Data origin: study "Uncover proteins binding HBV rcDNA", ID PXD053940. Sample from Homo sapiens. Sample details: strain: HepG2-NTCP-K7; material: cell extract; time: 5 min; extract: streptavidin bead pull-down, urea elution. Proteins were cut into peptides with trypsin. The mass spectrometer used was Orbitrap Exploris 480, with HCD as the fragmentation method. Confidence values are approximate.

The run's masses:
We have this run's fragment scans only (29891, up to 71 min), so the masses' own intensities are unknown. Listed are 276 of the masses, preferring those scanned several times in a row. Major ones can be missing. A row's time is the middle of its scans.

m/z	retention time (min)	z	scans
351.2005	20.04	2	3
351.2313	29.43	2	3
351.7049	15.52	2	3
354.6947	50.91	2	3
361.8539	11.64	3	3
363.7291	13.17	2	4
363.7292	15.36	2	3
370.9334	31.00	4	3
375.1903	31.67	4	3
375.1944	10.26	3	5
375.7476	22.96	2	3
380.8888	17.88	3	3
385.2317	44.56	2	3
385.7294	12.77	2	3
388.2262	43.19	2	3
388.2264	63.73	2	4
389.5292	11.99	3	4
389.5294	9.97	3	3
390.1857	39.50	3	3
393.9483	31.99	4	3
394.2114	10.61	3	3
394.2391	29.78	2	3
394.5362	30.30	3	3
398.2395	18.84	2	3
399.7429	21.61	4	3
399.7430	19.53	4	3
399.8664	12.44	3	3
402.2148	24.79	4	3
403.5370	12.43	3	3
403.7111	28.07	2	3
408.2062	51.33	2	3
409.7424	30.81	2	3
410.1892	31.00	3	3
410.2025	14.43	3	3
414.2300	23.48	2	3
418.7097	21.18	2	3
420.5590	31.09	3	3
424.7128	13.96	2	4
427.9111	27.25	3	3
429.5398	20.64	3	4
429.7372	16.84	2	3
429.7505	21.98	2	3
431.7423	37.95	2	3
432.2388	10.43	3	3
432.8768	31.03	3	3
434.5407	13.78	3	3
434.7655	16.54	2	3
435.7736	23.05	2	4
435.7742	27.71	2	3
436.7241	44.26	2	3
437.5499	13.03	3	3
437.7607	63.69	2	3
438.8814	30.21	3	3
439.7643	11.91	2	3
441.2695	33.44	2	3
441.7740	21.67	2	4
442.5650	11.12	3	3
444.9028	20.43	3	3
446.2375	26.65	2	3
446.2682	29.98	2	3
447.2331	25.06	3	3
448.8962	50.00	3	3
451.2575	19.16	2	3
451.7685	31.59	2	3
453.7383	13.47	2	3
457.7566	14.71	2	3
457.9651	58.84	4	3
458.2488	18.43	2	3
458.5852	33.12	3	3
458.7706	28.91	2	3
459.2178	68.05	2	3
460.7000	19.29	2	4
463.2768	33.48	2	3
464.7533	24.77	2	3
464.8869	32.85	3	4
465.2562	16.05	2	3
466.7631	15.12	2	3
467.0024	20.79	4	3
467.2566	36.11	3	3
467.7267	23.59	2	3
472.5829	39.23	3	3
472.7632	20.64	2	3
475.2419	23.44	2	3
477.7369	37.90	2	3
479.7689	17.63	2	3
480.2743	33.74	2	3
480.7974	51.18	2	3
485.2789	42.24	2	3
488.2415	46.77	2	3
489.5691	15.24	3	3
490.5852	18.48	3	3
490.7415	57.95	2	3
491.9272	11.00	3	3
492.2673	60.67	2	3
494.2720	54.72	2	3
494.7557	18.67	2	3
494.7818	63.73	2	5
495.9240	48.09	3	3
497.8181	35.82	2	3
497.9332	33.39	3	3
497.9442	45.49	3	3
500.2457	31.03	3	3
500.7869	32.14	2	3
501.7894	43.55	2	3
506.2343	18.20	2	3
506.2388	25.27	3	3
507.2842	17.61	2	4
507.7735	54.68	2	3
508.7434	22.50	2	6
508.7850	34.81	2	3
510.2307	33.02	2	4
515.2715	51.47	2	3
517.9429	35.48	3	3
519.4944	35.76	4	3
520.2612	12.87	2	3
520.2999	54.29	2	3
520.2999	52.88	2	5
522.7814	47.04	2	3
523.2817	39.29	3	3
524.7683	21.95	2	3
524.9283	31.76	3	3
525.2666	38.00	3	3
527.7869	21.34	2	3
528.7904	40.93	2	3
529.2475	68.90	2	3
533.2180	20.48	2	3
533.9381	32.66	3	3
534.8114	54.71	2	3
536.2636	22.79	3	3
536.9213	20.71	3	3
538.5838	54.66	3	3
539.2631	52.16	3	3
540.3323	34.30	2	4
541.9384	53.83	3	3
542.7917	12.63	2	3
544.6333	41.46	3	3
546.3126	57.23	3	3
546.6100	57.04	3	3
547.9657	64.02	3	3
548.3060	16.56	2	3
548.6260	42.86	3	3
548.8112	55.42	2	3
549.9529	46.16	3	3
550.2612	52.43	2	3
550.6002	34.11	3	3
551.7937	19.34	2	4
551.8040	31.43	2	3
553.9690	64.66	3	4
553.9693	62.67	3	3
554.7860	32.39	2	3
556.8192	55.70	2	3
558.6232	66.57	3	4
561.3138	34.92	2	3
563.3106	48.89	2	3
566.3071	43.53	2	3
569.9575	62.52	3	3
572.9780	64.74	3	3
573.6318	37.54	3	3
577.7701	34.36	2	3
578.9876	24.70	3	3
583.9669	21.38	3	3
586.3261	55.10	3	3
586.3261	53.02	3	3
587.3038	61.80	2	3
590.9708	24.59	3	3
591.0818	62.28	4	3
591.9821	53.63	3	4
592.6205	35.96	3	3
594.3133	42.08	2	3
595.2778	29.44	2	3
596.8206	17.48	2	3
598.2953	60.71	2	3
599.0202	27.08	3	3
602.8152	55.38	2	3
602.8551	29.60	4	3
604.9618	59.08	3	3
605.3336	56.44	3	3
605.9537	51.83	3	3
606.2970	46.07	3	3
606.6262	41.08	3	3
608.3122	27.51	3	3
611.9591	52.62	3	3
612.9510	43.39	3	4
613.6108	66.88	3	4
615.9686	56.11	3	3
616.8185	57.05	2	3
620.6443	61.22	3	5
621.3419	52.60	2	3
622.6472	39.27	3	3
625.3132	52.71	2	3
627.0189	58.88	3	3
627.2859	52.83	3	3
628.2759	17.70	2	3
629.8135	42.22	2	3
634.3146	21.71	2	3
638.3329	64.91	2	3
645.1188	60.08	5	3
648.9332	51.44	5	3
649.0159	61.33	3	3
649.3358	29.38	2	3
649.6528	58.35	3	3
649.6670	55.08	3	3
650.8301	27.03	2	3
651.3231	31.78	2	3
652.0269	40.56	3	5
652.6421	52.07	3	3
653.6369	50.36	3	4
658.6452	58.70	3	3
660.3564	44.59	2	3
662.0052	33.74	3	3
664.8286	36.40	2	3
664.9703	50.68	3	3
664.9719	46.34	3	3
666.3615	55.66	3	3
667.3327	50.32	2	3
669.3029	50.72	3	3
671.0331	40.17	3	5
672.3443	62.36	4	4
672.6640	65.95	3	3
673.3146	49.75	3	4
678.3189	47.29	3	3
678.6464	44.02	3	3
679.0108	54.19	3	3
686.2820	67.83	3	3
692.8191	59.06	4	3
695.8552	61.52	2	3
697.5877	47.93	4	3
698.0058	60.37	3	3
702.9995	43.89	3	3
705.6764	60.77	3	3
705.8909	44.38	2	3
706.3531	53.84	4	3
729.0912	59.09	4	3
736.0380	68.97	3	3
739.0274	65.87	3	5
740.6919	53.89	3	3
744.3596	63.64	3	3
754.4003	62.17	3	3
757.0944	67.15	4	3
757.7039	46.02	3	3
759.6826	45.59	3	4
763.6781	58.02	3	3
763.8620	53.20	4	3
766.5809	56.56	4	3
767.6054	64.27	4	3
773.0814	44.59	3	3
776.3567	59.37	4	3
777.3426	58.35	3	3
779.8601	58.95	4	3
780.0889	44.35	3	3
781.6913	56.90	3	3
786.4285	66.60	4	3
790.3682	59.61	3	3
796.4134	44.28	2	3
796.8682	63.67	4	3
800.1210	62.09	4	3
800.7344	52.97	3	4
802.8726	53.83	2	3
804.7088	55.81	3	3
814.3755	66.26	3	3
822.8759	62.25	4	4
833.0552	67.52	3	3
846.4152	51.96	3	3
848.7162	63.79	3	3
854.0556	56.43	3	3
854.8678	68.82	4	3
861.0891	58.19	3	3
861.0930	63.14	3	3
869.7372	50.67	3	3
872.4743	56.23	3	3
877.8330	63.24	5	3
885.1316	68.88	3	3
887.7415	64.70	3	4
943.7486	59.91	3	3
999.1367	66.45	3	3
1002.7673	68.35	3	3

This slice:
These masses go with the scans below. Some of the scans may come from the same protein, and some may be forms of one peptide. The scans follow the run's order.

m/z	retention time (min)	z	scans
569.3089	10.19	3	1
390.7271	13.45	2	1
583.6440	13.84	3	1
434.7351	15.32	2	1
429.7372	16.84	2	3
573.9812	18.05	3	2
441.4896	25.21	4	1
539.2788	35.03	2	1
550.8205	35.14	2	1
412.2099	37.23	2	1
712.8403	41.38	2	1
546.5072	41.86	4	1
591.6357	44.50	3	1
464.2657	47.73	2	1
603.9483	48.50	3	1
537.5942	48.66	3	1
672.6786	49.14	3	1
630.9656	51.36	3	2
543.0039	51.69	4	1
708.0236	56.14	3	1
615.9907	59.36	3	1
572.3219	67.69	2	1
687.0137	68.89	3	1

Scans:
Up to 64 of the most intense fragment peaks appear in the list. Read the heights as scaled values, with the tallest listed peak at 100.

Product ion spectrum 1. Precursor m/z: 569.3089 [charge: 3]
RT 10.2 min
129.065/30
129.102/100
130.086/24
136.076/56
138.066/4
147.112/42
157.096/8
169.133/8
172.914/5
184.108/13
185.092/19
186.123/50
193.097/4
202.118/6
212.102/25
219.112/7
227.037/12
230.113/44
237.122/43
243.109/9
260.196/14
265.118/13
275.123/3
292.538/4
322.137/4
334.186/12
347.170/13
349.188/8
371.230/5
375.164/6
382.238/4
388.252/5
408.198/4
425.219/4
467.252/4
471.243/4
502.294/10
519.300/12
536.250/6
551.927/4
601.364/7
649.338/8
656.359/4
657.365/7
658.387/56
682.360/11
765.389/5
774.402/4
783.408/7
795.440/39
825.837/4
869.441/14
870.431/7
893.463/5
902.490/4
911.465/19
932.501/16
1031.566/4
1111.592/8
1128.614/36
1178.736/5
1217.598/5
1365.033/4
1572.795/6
Match: GATYGKPVHHGVNQLK (prob. 99%)
Source protein: Large ribosomal subunit protein eL15 (RPL15, P61313)
Fragment ions: 129.065 is b2; 129.102 is y1-H2O; 130.086 is y1-NH3; 136.076 is immonium Y; 147.112 is y1; 157.096 is int GV; 186.123 is int GK; 202.118 is a3; 212.102 is b3-H2O; 230.113 is b3; 237.122 is int TY-CO; 243.109 is int NQ; 260.196 is y2; 265.118 is int TY; 275.123 is int HH; 322.137 is int TYG; 334.186 is int PVH; 371.230 is y3-NH3; 375.164 is b4-H2O; 382.238 is int GKPV; 388.252 is y3; 408.198 is int HGVN; 471.243 is int PVHH; 502.294 is y4; 601.364 is y5; 657.365 is y12 2+; 658.387 is y6; 774.402 is b8; 795.440 is y7; 893.463 is b9-H2O; 911.465 is b9; 932.501 is y8; 1031.566 is y9; 1111.592 is y10-NH3; 1128.614 is y10

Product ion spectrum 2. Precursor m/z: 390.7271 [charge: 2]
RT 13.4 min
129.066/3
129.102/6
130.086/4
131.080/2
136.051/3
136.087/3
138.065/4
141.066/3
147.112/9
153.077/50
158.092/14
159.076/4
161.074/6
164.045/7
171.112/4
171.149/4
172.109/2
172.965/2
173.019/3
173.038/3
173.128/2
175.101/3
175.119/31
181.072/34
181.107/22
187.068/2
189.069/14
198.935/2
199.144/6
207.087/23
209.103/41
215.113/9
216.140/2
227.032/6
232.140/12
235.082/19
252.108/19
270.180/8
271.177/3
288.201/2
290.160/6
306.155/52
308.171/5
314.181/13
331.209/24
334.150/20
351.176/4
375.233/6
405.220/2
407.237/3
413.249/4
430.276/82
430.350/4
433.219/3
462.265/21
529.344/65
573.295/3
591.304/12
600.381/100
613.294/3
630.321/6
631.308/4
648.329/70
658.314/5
Match: (carb)-HAVVVGR (prob. 90%)
Source protein: C-1-tetrahydrofolate synthase, cytoplasmic (MTHFD1, P11586)
Fragment ions: 153.077 is a1; 158.092 is y1-NH3; 171.112 is int AV; 171.149 is int VV-CO; 175.119 is y1; 181.072 is b1; 199.144 is int VV; 215.113 is y2-NH3; 232.140 is y2; 252.108 is b2; 270.180 is int AVV; 314.181 is y3-NH3; 331.209 is y3; 351.176 is b3; 413.249 is y4-NH3; 430.276 is y4; 529.344 is y5; 600.381 is y6

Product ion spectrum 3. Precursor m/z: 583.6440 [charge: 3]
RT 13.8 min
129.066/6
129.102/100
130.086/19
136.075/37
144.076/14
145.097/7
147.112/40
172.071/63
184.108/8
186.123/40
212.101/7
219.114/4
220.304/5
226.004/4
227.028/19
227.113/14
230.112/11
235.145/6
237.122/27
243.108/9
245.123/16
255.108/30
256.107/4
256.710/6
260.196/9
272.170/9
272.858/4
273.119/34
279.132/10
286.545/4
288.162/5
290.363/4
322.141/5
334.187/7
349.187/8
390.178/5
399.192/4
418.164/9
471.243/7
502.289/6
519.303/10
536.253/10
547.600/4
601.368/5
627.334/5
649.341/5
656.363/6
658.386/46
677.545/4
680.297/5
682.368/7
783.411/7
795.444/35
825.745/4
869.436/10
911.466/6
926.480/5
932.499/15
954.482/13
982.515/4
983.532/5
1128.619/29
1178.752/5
Compared with scan 1, the neutral mass is about 43.01 Da heavier. Shared peaks include scan 1's y1, y2, y5, y6, y7, y8 and y10. Moved by the same mass: that scan's b2 to 172.071, b3 to 273.119, b9 to 954.482.
Match: (carb)-GATYGKPVHHGVNQLK (prob. 90%)
Source protein: Large ribosomal subunit protein eL15 (RPL15, P61313)
Fragment ions: 129.102 is y1-H2O; 130.086 is y1-NH3; 136.075 is immonium Y; 144.076 is a2; 147.112 is y1; 172.071 is b2; 186.123 is int GK; 243.108 is int NQ; 245.123 is a3; 255.108 is b3-H2O; 260.196 is y2; 273.119 is b3; 322.141 is int TYG; 334.187 is int PVH; 349.187 is int YGK; 471.243 is int PVHH; 601.368 is y5; 627.334 is int PVHHGV; 658.386 is y6; 795.444 is y7; 926.480 is a9; 932.499 is y8; 954.482 is b9; 1128.619 is y10

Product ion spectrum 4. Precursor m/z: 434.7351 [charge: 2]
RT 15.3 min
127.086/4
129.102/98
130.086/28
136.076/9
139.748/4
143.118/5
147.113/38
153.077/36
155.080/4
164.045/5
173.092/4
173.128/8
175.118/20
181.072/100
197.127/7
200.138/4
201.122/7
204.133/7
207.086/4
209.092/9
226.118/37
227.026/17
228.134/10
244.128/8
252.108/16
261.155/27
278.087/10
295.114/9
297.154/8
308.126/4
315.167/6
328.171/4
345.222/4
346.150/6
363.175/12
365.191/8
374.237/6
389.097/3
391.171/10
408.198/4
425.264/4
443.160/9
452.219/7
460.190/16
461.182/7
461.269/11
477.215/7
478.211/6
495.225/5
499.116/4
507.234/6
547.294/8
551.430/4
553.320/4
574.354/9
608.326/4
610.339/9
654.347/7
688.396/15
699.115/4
Match: (carb)-HNLSLNK (prob. 90%)
Source protein: Forkhead box protein J3 (FOXJ3, Q9UPW0) (or a close relative)
Fragment ions: 129.102 is y1-H2O; 130.086 is y1-NH3; 147.113 is y1; 153.077 is a1; 173.128 is int LS-CO; 181.072 is b1; 200.138 is int NL-CO; 201.122 is int LS; 228.134 is int NL; 244.128 is y2-NH3; 261.155 is y2; 278.087 is b2-NH3; 295.114 is b2; 297.154 is int NLS-H2O; 315.167 is int NLS; 374.237 is y3; 391.171 is b3-NH3; 408.198 is b3; 461.269 is y4; 477.215 is b4-H2O; 495.225 is b4; 574.354 is y5; 688.396 is y6

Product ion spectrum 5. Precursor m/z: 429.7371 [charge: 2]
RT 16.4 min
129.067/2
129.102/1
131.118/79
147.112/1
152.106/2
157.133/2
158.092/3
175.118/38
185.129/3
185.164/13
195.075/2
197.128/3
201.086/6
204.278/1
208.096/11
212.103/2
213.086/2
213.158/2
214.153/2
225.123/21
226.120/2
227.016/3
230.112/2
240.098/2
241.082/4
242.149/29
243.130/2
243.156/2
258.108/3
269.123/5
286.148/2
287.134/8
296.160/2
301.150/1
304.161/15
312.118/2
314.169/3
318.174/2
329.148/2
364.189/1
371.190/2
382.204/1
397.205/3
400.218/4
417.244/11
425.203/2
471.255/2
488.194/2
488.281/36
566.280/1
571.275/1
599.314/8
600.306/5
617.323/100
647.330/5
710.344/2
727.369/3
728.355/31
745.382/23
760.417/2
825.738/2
Match: LQEALER (prob. 90%)
Source protein: Caldesmon (CALD1, Q05682) (or a close relative)
Fragment ions: 157.133 is int AL-CO; 158.092 is y1-NH3; 175.118 is y1; 185.129 is int AL; 201.086 is int EA; 214.153 is a2; 225.123 is b2-NH3; 230.112 is int QE-CO; 240.098 is int QE-H2O; 242.149 is b2; 258.108 is int QE; 286.148 is y2-H2O; 287.134 is y2-NH3; 296.160 is int EAL-H2O; 304.161 is y2; 314.169 is int EAL; 364.189 is y6-H2O 2+; 371.190 is b3; 400.218 is y3-NH3; 417.244 is y3; 425.203 is b4-NH3; 471.255 is y4-NH3; 488.281 is y4; 599.314 is y5-H2O; 617.323 is y5; 727.369 is y6-H2O; 728.355 is y6-NH3; 745.382 is y6

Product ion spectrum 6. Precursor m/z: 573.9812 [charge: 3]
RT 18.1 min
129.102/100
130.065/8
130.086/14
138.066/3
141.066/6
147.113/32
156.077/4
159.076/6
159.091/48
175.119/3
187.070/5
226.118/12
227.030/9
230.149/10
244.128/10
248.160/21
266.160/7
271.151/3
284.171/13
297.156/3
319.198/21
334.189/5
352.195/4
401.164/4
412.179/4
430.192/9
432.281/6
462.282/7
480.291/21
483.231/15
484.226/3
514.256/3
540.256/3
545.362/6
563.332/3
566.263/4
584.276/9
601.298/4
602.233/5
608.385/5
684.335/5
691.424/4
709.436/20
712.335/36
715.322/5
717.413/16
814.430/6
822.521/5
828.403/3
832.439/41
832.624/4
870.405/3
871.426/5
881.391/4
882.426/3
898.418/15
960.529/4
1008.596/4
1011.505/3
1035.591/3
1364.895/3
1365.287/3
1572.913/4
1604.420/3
Match: RNPDTQWITKPVHK (prob. 99%)
Source protein: Large ribosomal subunit protein eL15 (RPL15, P61313)
Fragment ions: 129.102 is y1-H2O; 130.086 is y1-NH3; 147.113 is y1; 159.091 is immonium W; 266.160 is y2-H2O; 271.151 is b2; 284.171 is y2; 334.189 is int PVH; 462.282 is y4-H2O; 480.291 is y4; 483.231 is b4; 566.263 is b5-H2O; 584.276 is b5; 608.385 is y5; 691.424 is y6-H2O; 709.436 is y6; 712.335 is b6; 822.521 is y7; 881.391 is b7-NH3; 898.418 is b7; 1008.596 is y8; 1011.505 is b8

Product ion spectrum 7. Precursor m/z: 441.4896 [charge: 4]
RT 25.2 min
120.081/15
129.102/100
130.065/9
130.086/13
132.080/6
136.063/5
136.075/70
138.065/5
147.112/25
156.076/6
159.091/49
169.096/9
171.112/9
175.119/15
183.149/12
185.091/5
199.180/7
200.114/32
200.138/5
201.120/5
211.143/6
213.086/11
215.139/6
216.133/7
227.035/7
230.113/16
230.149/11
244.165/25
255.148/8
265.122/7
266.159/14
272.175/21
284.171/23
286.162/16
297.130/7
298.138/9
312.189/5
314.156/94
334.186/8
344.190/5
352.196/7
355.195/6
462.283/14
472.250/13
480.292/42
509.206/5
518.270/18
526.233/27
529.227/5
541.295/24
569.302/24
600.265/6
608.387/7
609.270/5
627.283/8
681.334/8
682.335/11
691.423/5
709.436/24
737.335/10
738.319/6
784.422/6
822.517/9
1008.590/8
Compared with scan 6, this peptide measures about 43.01 Da heavier. The peaks in common include that scan's y1, y2, y4, y5, y6, y7 and y8. Moved by the same mass: scan 6's b2 to 314.156, b4 to 526.233, b5 to 627.283.
Match: (carb)-RNPDTQWITKPVHK (prob. 90%)
Source protein: Large ribosomal subunit protein eL15 (RPL15, P61313)
Fragment ions: 129.102 is y1-H2O; 130.086 is y1-NH3; 147.112 is y1; 159.091 is immonium W; 185.091 is int PD-CO; 200.114 is b1; 201.120 is b1 13C; 213.086 is int PD; 215.139 is int IT; 230.113 is int TQ; 230.149 is int TK; 266.159 is y2-H2O; 284.171 is y2; 286.162 is a2; 297.130 is b2-NH3; 314.156 is b2; 334.186 is int PVH; 462.283 is y4-H2O; 480.292 is y4; 509.206 is b4-NH3; 526.233 is b4; 608.387 is y5; 609.270 is b5-H2O; 627.283 is b5; 682.335 is b11-NH3 2+; 691.423 is y6-H2O; 709.436 is y6; 737.335 is b6-H2O; 738.319 is b6-NH3; 822.517 is y7; 1008.590 is y8

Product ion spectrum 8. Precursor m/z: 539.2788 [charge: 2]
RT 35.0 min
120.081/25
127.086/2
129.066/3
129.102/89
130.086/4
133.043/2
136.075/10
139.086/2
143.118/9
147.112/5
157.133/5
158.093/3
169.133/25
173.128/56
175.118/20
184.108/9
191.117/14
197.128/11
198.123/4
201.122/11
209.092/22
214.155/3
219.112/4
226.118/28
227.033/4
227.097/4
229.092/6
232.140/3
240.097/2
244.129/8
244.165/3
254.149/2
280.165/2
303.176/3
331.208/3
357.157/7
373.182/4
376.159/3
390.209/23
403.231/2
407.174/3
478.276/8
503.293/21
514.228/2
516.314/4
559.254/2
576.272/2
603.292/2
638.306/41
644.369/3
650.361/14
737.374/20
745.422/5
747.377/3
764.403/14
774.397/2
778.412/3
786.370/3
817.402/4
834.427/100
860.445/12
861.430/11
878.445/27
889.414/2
Match: DKPVC(cam)FVGR (prob. 99%)
Source protein: Replication protein A 14 kDa subunit (RPA3, P35244)
Fragment ions: 120.081 is immonium F; 133.043 is immonium C(cam); 158.093 is y1-NH3; 175.118 is y1; 226.118 is b2-H2O; 232.140 is y2; 244.129 is b2; 331.208 is y3; 357.157 is int PVC(cam); 407.174 is int VC(cam)F; 478.276 is y4; 603.292 is int PVC(cam)FV; 638.306 is y5; 737.374 is y6; 817.402 is y7-NH3; 834.427 is y7

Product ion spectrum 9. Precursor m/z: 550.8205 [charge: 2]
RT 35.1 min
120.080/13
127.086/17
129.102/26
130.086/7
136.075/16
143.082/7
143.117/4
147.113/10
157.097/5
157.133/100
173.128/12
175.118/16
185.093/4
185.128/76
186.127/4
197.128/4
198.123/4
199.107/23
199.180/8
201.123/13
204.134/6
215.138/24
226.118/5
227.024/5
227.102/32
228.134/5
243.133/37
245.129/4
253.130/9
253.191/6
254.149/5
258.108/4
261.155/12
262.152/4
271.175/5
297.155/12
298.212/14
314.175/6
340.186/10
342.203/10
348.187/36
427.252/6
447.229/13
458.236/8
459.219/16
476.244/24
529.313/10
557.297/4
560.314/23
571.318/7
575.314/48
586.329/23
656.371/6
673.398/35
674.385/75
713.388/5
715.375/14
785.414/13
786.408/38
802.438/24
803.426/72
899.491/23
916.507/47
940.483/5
Match: ALLEVVQSGGK (prob. 99%)
Source protein: Proteasome subunit alpha type-7 (PSMA7, O14818) (or a close relative)
Fragment ions: 129.102 is y1-H2O; 130.086 is y1-NH3; 147.113 is y1; 157.133 is a2; 185.128 is b2; 204.134 is y2; 215.138 is int LE-CO; 228.134 is int VQ; 243.133 is int LE; 261.155 is y3; 298.212 is b3; 342.203 is int LEV; 348.187 is y4; 427.252 is b4; 458.236 is y5-H2O; 459.219 is y5-NH3; 476.244 is y5; 575.314 is y6; 656.371 is y7-H2O; 674.385 is y7; 785.414 is y8-H2O; 803.426 is y8; 916.507 is y9

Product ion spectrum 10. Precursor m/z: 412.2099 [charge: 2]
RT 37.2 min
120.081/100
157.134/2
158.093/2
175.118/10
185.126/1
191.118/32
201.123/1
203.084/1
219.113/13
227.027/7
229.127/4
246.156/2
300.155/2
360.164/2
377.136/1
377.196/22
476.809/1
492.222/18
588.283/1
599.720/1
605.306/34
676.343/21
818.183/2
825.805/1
Match: FALDMAR (prob. 99%)
Source protein: Scaffold protein ILK (ILK, Q13418)
Fragment ions: 120.081 is immonium F; 157.134 is int AL-CO; 158.093 is y1-NH3; 175.118 is y1; 185.126 is int AL; 191.118 is a2; 203.084 is int MA; 219.113 is b2; 229.127 is y2-NH3; 246.156 is y2; 300.155 is int ALD; 377.196 is y3; 492.222 is y4; 588.283 is y5-NH3; 605.306 is y5; 676.343 is y6

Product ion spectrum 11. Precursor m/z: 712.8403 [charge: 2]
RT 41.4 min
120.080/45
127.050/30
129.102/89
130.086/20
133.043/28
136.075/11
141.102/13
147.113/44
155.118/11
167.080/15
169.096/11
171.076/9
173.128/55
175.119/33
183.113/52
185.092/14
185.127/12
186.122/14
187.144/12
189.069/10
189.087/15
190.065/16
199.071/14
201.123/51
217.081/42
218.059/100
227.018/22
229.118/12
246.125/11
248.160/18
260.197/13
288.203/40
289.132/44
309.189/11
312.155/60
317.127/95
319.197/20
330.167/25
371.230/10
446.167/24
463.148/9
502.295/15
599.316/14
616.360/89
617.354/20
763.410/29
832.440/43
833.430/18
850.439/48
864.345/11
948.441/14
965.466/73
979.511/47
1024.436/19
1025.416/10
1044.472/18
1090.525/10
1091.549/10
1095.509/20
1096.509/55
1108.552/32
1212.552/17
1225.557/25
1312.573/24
Match: C(cam)GVEFSEPSLATK (prob. 99%)
Source protein: Mitotic deacetylase-associated SANT domain protein (MIDEAS, Q6PJG2)
Fragment ions: 120.080 is immonium F; 129.102 is y1-H2O; 130.086 is y1-NH3; 133.043 is a1; 147.113 is y1; 190.065 is a2; 218.059 is b2; 248.160 is y2; 289.132 is a3; 317.127 is b3; 319.197 is y3; 446.167 is b4; 616.360 is y6; 832.440 is y8; 979.511 is y9; 1108.552 is y10

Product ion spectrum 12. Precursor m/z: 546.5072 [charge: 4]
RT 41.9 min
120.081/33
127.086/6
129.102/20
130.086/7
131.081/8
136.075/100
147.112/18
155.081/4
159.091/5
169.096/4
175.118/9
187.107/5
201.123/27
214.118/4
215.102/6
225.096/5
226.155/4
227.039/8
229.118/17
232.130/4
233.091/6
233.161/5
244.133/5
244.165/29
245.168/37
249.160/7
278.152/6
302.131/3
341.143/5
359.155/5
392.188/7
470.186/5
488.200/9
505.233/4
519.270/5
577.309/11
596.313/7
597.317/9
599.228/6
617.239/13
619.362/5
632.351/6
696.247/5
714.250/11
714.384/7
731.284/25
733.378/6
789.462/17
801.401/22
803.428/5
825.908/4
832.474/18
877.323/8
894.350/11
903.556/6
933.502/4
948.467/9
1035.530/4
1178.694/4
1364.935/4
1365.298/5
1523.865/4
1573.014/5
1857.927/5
Match: KDDEENYLDLFSHK(cam)NMK (prob. 65%) or KDDEENYLDLFSH(cam)KNMK (prob. 5%)
Positional isomers that this scan does not fully resolve.
Source protein: KH domain-containing, RNA-binding, signal transduction-associated protein 1 (KHDRBS1, Q07666), if the peptide is right
Fragment ions for the leading candidate: 120.081 is immonium F; 129.102 is y1-H2O; 130.086 is y1-NH3; 136.075 is immonium Y; 147.112 is y1; 201.123 is int LD-CO; 225.096 is int SH; 229.118 is int LD; 244.133 is b2; 278.152 is y2; 341.143 is b3-H2O; 359.155 is b3; 470.186 is b4-H2O; 488.200 is b4; 577.309 is y4; 599.228 is b5-H2O; 617.239 is b5; 714.250 is b6-NH3; 731.284 is b6; 801.401 is y6; 877.323 is b7-NH3; 894.350 is b7; 948.467 is y7

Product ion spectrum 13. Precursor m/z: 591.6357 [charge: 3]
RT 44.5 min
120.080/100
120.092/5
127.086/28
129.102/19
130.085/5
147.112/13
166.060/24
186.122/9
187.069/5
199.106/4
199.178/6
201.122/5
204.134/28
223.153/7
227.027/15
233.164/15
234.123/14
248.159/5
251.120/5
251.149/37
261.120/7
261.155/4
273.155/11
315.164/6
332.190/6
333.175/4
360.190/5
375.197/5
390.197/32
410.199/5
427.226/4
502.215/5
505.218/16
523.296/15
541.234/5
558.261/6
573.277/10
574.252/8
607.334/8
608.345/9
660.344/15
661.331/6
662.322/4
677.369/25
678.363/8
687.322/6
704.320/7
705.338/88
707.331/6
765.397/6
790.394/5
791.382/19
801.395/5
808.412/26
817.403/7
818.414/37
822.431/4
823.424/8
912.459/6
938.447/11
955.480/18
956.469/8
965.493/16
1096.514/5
Match: IHPTGK(carb)MFILSDGEGK (prob. 90%)
Source protein: Replication protein A 14 kDa subunit (RPA3, P35244)
Fragment ions: 120.080 is immonium F; 129.102 is y1-H2O; 130.085 is y1-NH3; 147.112 is y1; 186.122 is y2-H2O; 187.069 is int GE; 199.106 is int PT; 201.122 is int LS; 204.134 is y2; 223.153 is a2; 251.149 is b2; 315.164 is y3-H2O; 333.175 is y3; 390.197 is y4; 427.226 is int PTGK(carb); 505.218 is y5; 574.252 is y6-H2O; 660.344 is b6-NH3; 677.369 is b6; 687.322 is y7-H2O; 705.338 is y7; 790.394 is b7-H2O; 791.382 is b7-NH3; 801.395 is y8-NH3; 808.412 is b7; 818.414 is y8; 938.447 is b8-NH3; 955.480 is b8; 965.493 is y9; 1096.514 is y10

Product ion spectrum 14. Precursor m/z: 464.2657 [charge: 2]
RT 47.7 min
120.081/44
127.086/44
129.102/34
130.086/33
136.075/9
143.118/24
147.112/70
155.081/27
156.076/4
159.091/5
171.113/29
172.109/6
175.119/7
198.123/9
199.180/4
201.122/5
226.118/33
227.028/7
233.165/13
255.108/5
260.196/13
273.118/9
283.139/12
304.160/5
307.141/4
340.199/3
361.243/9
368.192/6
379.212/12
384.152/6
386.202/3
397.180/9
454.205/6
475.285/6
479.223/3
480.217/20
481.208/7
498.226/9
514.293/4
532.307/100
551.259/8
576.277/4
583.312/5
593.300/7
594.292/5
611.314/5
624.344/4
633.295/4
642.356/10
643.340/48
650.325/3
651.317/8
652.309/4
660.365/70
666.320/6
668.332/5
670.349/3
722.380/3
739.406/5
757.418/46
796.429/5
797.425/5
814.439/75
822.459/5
Match: LGPQGNTIK (prob. 99%)
Source protein: KH domain-containing, RNA-binding, signal transduction-associated protein 1 (KHDRBS1, Q07666)
Fragment ions: 127.086 is int GP-CO; 129.102 is y1-H2O; 130.086 is y1-NH3; 143.118 is a2; 147.112 is y1; 155.081 is int GP; 171.113 is b2; 198.123 is int PQ-CO; 226.118 is int PQ; 255.108 is int GNT-H2O; 260.196 is y2; 273.118 is int GNT; 283.139 is int GPQ; 361.243 is y3; 379.212 is y7 2+; 386.202 is int GNTI; 397.180 is int PQGN; 475.285 is y4; 498.226 is int PQGNT; 514.293 is y5-H2O; 532.307 is y5; 611.314 is int PQGNTI; 642.356 is y6-H2O; 643.340 is y6-NH3; 650.325 is b7-H2O; 660.365 is y6; 668.332 is b7; 739.406 is y7-H2O; 757.418 is y7; 796.429 is y8-H2O; 814.439 is y8

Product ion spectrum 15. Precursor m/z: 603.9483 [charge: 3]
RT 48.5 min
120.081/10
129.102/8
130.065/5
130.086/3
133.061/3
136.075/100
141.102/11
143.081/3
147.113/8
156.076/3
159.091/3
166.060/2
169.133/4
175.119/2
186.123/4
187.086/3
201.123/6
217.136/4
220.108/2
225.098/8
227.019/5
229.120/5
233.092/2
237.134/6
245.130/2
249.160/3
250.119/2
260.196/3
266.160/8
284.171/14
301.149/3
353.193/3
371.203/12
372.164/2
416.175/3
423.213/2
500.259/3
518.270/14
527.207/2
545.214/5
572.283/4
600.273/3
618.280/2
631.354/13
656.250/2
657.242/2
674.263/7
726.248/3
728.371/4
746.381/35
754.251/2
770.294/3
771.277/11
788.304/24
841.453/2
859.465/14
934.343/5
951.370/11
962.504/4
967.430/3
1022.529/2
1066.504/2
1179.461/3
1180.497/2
Match: (cam)-KDDEENYLDLFSHK (prob. 90%)
Source protein: KH domain-containing, RNA-binding, signal transduction-associated protein 1 (KHDRBS1, Q07666)
Fragment ions: 120.081 is immonium F; 129.102 is y1-H2O; 130.086 is y1-NH3; 136.075 is immonium Y; 147.113 is y1; 186.123 is b1; 201.123 is int LD-CO; 225.098 is int SH; 229.120 is int LD; 266.160 is y2-H2O; 284.171 is y2; 301.149 is b2; 353.193 is y3-H2O; 371.203 is y3; 372.164 is int FSH; 416.175 is b3; 500.259 is y4-H2O; 518.270 is y4; 527.207 is b4-H2O; 545.214 is b4; 631.354 is y5; 656.250 is b5-H2O; 674.263 is b5; 728.371 is y6-H2O; 746.381 is y6; 770.294 is b6-H2O; 771.277 is b6-NH3; 788.304 is b6; 841.453 is y7-H2O; 859.465 is y7; 934.343 is b7-NH3; 951.370 is b7; 1022.529 is y8

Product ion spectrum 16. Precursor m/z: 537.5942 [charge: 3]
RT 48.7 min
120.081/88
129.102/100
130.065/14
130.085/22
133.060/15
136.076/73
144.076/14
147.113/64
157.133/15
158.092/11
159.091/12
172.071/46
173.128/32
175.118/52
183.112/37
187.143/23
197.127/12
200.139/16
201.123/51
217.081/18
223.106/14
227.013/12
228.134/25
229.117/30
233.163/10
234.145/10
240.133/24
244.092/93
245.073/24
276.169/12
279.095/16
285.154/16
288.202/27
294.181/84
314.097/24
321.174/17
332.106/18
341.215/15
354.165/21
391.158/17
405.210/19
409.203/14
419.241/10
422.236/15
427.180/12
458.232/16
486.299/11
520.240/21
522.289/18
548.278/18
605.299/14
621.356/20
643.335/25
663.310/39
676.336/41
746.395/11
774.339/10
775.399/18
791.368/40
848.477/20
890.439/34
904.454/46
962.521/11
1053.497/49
Match: LDESIYDVAFHSSK (prob. 99%)
Source protein: Striatin-3 (STRN3, Q13033)
Fragment ions: 120.081 is immonium F; 129.102 is y1-H2O; 130.085 is y1-NH3; 136.076 is immonium Y; 147.113 is y1; 201.123 is a2; 229.117 is b2; 234.145 is y2; 314.097 is int DES-H2O; 321.174 is y3; 332.106 is int DES; 427.180 is b4-H2O; 458.232 is y4; 605.299 is y5; 676.336 is y6; 775.399 is y7; 890.439 is y8; 1053.497 is y9
Probable second peptide in the scan: LNNLVLFDK, charge 2, m/z 538.31; its peaks: 228.134 is b2; 409.203 is y3; 522.289 is y4; 621.356 is y5; 848.477 is y7; 962.521 is y8

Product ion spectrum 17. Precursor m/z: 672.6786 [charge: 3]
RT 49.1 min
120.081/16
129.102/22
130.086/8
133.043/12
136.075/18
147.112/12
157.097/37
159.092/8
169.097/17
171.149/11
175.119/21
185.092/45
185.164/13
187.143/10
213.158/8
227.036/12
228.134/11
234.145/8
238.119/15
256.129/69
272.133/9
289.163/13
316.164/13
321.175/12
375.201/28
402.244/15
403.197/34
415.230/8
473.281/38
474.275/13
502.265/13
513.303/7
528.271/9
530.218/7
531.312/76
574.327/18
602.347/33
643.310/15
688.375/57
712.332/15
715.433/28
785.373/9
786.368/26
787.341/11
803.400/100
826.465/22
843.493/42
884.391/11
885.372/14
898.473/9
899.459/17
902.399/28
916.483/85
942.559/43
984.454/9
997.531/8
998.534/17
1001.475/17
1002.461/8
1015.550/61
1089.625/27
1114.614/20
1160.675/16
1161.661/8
Match: LTQNADC(cam)VVVLDNTALNR (prob. 99%)
Source protein: Tubulin gamma-1 chain (TUBG1, P23258) (or a close relative)
Fragment ions: 133.043 is immonium C(cam); 175.119 is y1; 185.164 is int VL-CO; 187.143 is a2; 213.158 is int VL; 228.134 is int LN; 272.133 is y2-NH3; 289.163 is y2; 402.244 is y3; 473.281 is y4; 528.271 is b5; 574.327 is y5; 643.310 is b6; 688.375 is y6; 786.368 is y7-NH3; 803.400 is y7; 884.391 is b8-H2O; 885.372 is b8-NH3; 898.473 is y8-H2O; 899.459 is y8-NH3; 902.399 is b8; 916.483 is y8; 984.454 is b9-NH3; 997.531 is y9-H2O; 998.534 is y9-NH3; 1001.475 is b9; 1015.550 is y9; 1114.614 is y10

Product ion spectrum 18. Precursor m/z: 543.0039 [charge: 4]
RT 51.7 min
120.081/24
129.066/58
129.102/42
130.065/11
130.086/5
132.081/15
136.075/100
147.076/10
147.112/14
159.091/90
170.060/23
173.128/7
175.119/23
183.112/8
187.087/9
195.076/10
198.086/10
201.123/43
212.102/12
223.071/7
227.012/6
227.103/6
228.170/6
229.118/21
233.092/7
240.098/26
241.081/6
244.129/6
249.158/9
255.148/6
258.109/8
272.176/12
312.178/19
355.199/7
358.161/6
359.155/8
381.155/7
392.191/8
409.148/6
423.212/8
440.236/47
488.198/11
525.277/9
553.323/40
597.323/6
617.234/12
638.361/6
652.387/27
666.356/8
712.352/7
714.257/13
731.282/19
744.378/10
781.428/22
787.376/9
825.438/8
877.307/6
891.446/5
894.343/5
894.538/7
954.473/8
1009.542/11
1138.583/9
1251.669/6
Match: not identified

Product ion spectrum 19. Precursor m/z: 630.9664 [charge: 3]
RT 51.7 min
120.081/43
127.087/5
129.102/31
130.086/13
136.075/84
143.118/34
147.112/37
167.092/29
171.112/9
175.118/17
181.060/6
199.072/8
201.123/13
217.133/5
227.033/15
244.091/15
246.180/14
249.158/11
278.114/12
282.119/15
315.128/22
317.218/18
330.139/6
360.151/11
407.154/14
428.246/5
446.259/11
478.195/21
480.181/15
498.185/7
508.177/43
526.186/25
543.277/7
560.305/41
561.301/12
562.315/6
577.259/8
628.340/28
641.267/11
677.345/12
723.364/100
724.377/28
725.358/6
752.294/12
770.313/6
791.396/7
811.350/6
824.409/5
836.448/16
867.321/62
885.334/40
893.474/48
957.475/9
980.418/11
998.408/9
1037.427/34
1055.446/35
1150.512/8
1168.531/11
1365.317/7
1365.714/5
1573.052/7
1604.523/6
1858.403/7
Match: EDSH(cam)PFDLGLYNEAVK (prob. 30%) or (cam)-EDSHPFDLGLYNEAVK (prob. 30%)
Positional isomers that this scan does not fully resolve.
Source protein: Replication protein A 14 kDa subunit (RPA3, P35244), if the peptide is right
Fragment ions for the leading candidate: 120.081 is immonium F; 129.102 is y1-H2O; 130.086 is y1-NH3; 136.075 is immonium Y; 143.118 is int LG-CO; 147.112 is y1; 171.112 is int LG; 244.091 is int NE; 246.180 is y2; 278.114 is int YN; 282.119 is int SH(cam); 315.128 is int NEA; 317.218 is y3; 407.154 is int YNE; 428.246 is y4-H2O; 446.259 is y4; 478.195 is int YNEA; 508.177 is b4-H2O; 526.186 is b4; 543.277 is y5-NH3; 560.305 is y5; 561.301 is y10 2+; 723.364 is y6; 752.294 is b6-H2O; 770.313 is b6; 836.448 is y7; 867.321 is b7-H2O; 885.334 is b7; 893.474 is y8; 980.418 is b8-H2O; 998.408 is b8; 1037.427 is b9-H2O; 1055.446 is b9; 1150.512 is b10-H2O; 1168.531 is b10; 1365.714 is y12

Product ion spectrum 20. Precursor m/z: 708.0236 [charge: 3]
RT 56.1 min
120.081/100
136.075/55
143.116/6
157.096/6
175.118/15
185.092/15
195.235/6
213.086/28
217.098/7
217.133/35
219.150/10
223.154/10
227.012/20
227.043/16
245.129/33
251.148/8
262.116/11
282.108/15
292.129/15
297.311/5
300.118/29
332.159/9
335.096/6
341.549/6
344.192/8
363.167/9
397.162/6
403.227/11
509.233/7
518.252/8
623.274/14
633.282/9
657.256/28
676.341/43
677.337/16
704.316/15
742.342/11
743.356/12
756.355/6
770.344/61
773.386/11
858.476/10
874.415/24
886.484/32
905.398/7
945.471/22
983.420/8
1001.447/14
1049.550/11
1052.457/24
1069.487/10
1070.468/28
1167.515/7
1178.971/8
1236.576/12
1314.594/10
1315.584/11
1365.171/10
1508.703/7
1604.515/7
Match: RVSFADPIYQAGLADDIDR (prob. 99%)
Source protein: Telomere-associated protein RIF1 (RIF1, Q5UIP0)
Fragment ions: 120.081 is b2-NH3 2+; 136.075 is immonium Y; 175.118 is y1; 363.167 is int YQA; 403.227 is y3; 518.252 is y4; 633.282 is y5; 676.341 is b6; 704.316 is y6; 756.355 is b7-NH3; 773.386 is b7; 858.476 is a8; 874.415 is y8; 886.484 is b8; 945.471 is y9; 1049.550 is b9; 1236.576 is y11

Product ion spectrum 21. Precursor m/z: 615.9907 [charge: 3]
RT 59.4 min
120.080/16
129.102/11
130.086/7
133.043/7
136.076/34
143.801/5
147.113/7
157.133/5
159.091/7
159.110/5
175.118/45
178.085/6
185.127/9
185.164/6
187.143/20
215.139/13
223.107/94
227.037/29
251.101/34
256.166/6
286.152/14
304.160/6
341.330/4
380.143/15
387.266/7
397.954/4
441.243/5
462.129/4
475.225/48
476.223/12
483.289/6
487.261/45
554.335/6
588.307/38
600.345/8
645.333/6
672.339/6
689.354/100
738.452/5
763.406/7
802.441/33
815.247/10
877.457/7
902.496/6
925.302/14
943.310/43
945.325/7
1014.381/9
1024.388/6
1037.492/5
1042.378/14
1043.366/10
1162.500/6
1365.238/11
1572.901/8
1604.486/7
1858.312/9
Match: IAALNALAAC(cam)NYLPQSR (prob. 99%)
Source protein: Transformation/transcription domain-associated protein (TRRAP, Q9Y4A5)
Fragment ions: 133.043 is immonium C(cam); 136.076 is immonium Y; 157.133 is a2; 175.118 is y1; 185.127 is b2; 256.166 is b3; 483.289 is b5; 487.261 is y4; 554.335 is b6; 600.345 is y5; 738.452 is b8; 763.406 is y6; 877.457 is y7; 1037.492 is y8

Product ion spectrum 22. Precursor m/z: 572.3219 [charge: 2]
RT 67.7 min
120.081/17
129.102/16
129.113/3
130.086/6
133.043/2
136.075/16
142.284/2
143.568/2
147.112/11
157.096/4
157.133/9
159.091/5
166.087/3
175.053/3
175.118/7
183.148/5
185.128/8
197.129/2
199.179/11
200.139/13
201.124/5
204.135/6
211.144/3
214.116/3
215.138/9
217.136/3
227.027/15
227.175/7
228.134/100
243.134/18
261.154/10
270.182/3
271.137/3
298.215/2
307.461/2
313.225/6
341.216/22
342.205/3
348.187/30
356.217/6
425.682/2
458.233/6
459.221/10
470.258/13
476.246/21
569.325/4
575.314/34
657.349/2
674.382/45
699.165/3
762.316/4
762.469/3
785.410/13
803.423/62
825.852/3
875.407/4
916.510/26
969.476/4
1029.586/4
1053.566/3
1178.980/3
Against scan 9, the neutral mass is about 43.00 Da heavier. Shared peaks include scan 9's y2, y3, y4, y5, y6, y7, y8 and y9. Shifted by that mass: that scan's b2 to 228.134, b3 to 341.216, b4 to 470.258.
Match: (carb)-ALLEVVQSGGK (prob. 90%)
Source protein: Proteasome subunit alpha type-7 (PSMA7, O14818) (or a close relative)
Fragment ions: 129.102 is y1-H2O; 130.086 is y1-NH3; 147.112 is y1; 199.179 is int LL-CO; 200.139 is a2; 204.135 is y2; 215.138 is int LE-CO; 227.175 is int LL; 228.134 is b2; 243.134 is int LE; 261.154 is y3; 313.225 is a3; 341.216 is b3; 348.187 is y4; 356.217 is int LLE; 458.233 is y5-H2O; 459.221 is y5-NH3; 470.258 is b4; 476.246 is y5; 569.325 is b5; 575.314 is y6; 657.349 is y7-NH3; 674.382 is y7; 785.410 is y8-H2O; 803.423 is y8; 916.510 is y9; 1029.586 is y10

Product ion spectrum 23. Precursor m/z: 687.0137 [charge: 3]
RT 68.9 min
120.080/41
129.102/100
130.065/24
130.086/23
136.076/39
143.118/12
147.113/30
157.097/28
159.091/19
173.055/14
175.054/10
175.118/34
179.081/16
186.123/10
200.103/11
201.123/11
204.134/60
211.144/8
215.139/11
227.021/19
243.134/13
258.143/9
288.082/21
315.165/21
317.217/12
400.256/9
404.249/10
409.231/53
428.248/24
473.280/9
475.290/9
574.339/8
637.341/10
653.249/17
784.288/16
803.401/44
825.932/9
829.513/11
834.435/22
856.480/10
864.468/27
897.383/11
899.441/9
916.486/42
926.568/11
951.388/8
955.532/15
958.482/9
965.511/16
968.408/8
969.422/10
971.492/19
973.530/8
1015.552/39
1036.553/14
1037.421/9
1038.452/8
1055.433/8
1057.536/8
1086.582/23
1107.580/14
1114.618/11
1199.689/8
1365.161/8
Relative to scan 17, the neutral mass is about 43.01 Da heavier. The peaks in common include scan 17's y1, y4, y5, y7, y8, y9 and y10.
Match: (carb)-LTQNADC(cam)VVVLDNTALNR (prob. 85%)
Source protein: Tubulin gamma-1 chain (TUBG1, P23258) (or a close relative)
Fragment ions: 129.102 is a1; 157.097 is b1; 175.118 is y1; 258.143 is b2; 473.280 is y4; 574.339 is y5; 803.401 is y7; 916.486 is y8; 1015.552 is y9; 1114.618 is y10

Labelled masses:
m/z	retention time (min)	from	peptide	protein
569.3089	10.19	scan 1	GATYGKPVHHGVNQLK	RPL15
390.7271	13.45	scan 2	(carb)-HAVVVGR	MTHFD1
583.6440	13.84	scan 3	(carb)-GATYGKPVHHGVNQLK	RPL15
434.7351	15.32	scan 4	(carb)-HNLSLNK	FOXJ3 (or a close relative)
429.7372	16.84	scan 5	LQEALER	CALD1 (or a close relative)
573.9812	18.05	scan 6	RNPDTQWITKPVHK	RPL15
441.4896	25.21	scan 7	(carb)-RNPDTQWITKPVHK	RPL15
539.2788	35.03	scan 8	DKPVC(cam)FVGR	RPA3
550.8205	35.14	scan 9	ALLEVVQSGGK	PSMA7 (or a close relative)
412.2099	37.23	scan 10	FALDMAR	ILK
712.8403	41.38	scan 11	C(cam)GVEFSEPSLATK	MIDEAS
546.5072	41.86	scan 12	KDDEENYLDLFSHK(cam)NMK (uncertain)	KHDRBS1, if the peptide is right
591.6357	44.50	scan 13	IHPTGK(carb)MFILSDGEGK	RPA3
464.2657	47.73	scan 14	LGPQGNTIK	KHDRBS1
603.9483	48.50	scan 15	(cam)-KDDEENYLDLFSHK	KHDRBS1
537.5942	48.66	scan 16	LDESIYDVAFHSSK	STRN3
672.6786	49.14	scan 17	LTQNADC(cam)VVVLDNTALNR	TUBG1 (or a close relative)
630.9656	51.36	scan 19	EDSH(cam)PFDLGLYNEAVK (only a guess)	RPA3, if the peptide is right
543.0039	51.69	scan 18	not assigned	-
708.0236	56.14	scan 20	RVSFADPIYQAGLADDIDR	RIF1
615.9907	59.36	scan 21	IAALNALAAC(cam)NYLPQSR	TRRAP
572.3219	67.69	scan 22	(carb)-ALLEVVQSGGK	PSMA7 (or a close relative)
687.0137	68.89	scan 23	(carb)-LTQNADC(cam)VVVLDNTALNR	TUBG1 (or a close relative)

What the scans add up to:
- Scans 1, 3, 6 and 7: 2 peptides of Large ribosomal subunit protein eL15 (RPL15, P61313). These scans cover residues 78-93 and 144-157 of its 204 residues.
- Scans 8 and 13: 2 peptides of Replication protein A 14 kDa subunit (RPA3, P35244). These scans cover residues 22-30 and 34-49 of its 121 residues. Scan 19 may belong here too.
- Scans 14 and 15: 2 peptides of KH domain-containing, RNA-binding, signal transduction-associated protein 1 (KHDRBS1, Q07666). These scans cover residues 139-152 and 177-185 of its 443 residues. Scan 12 may belong here too.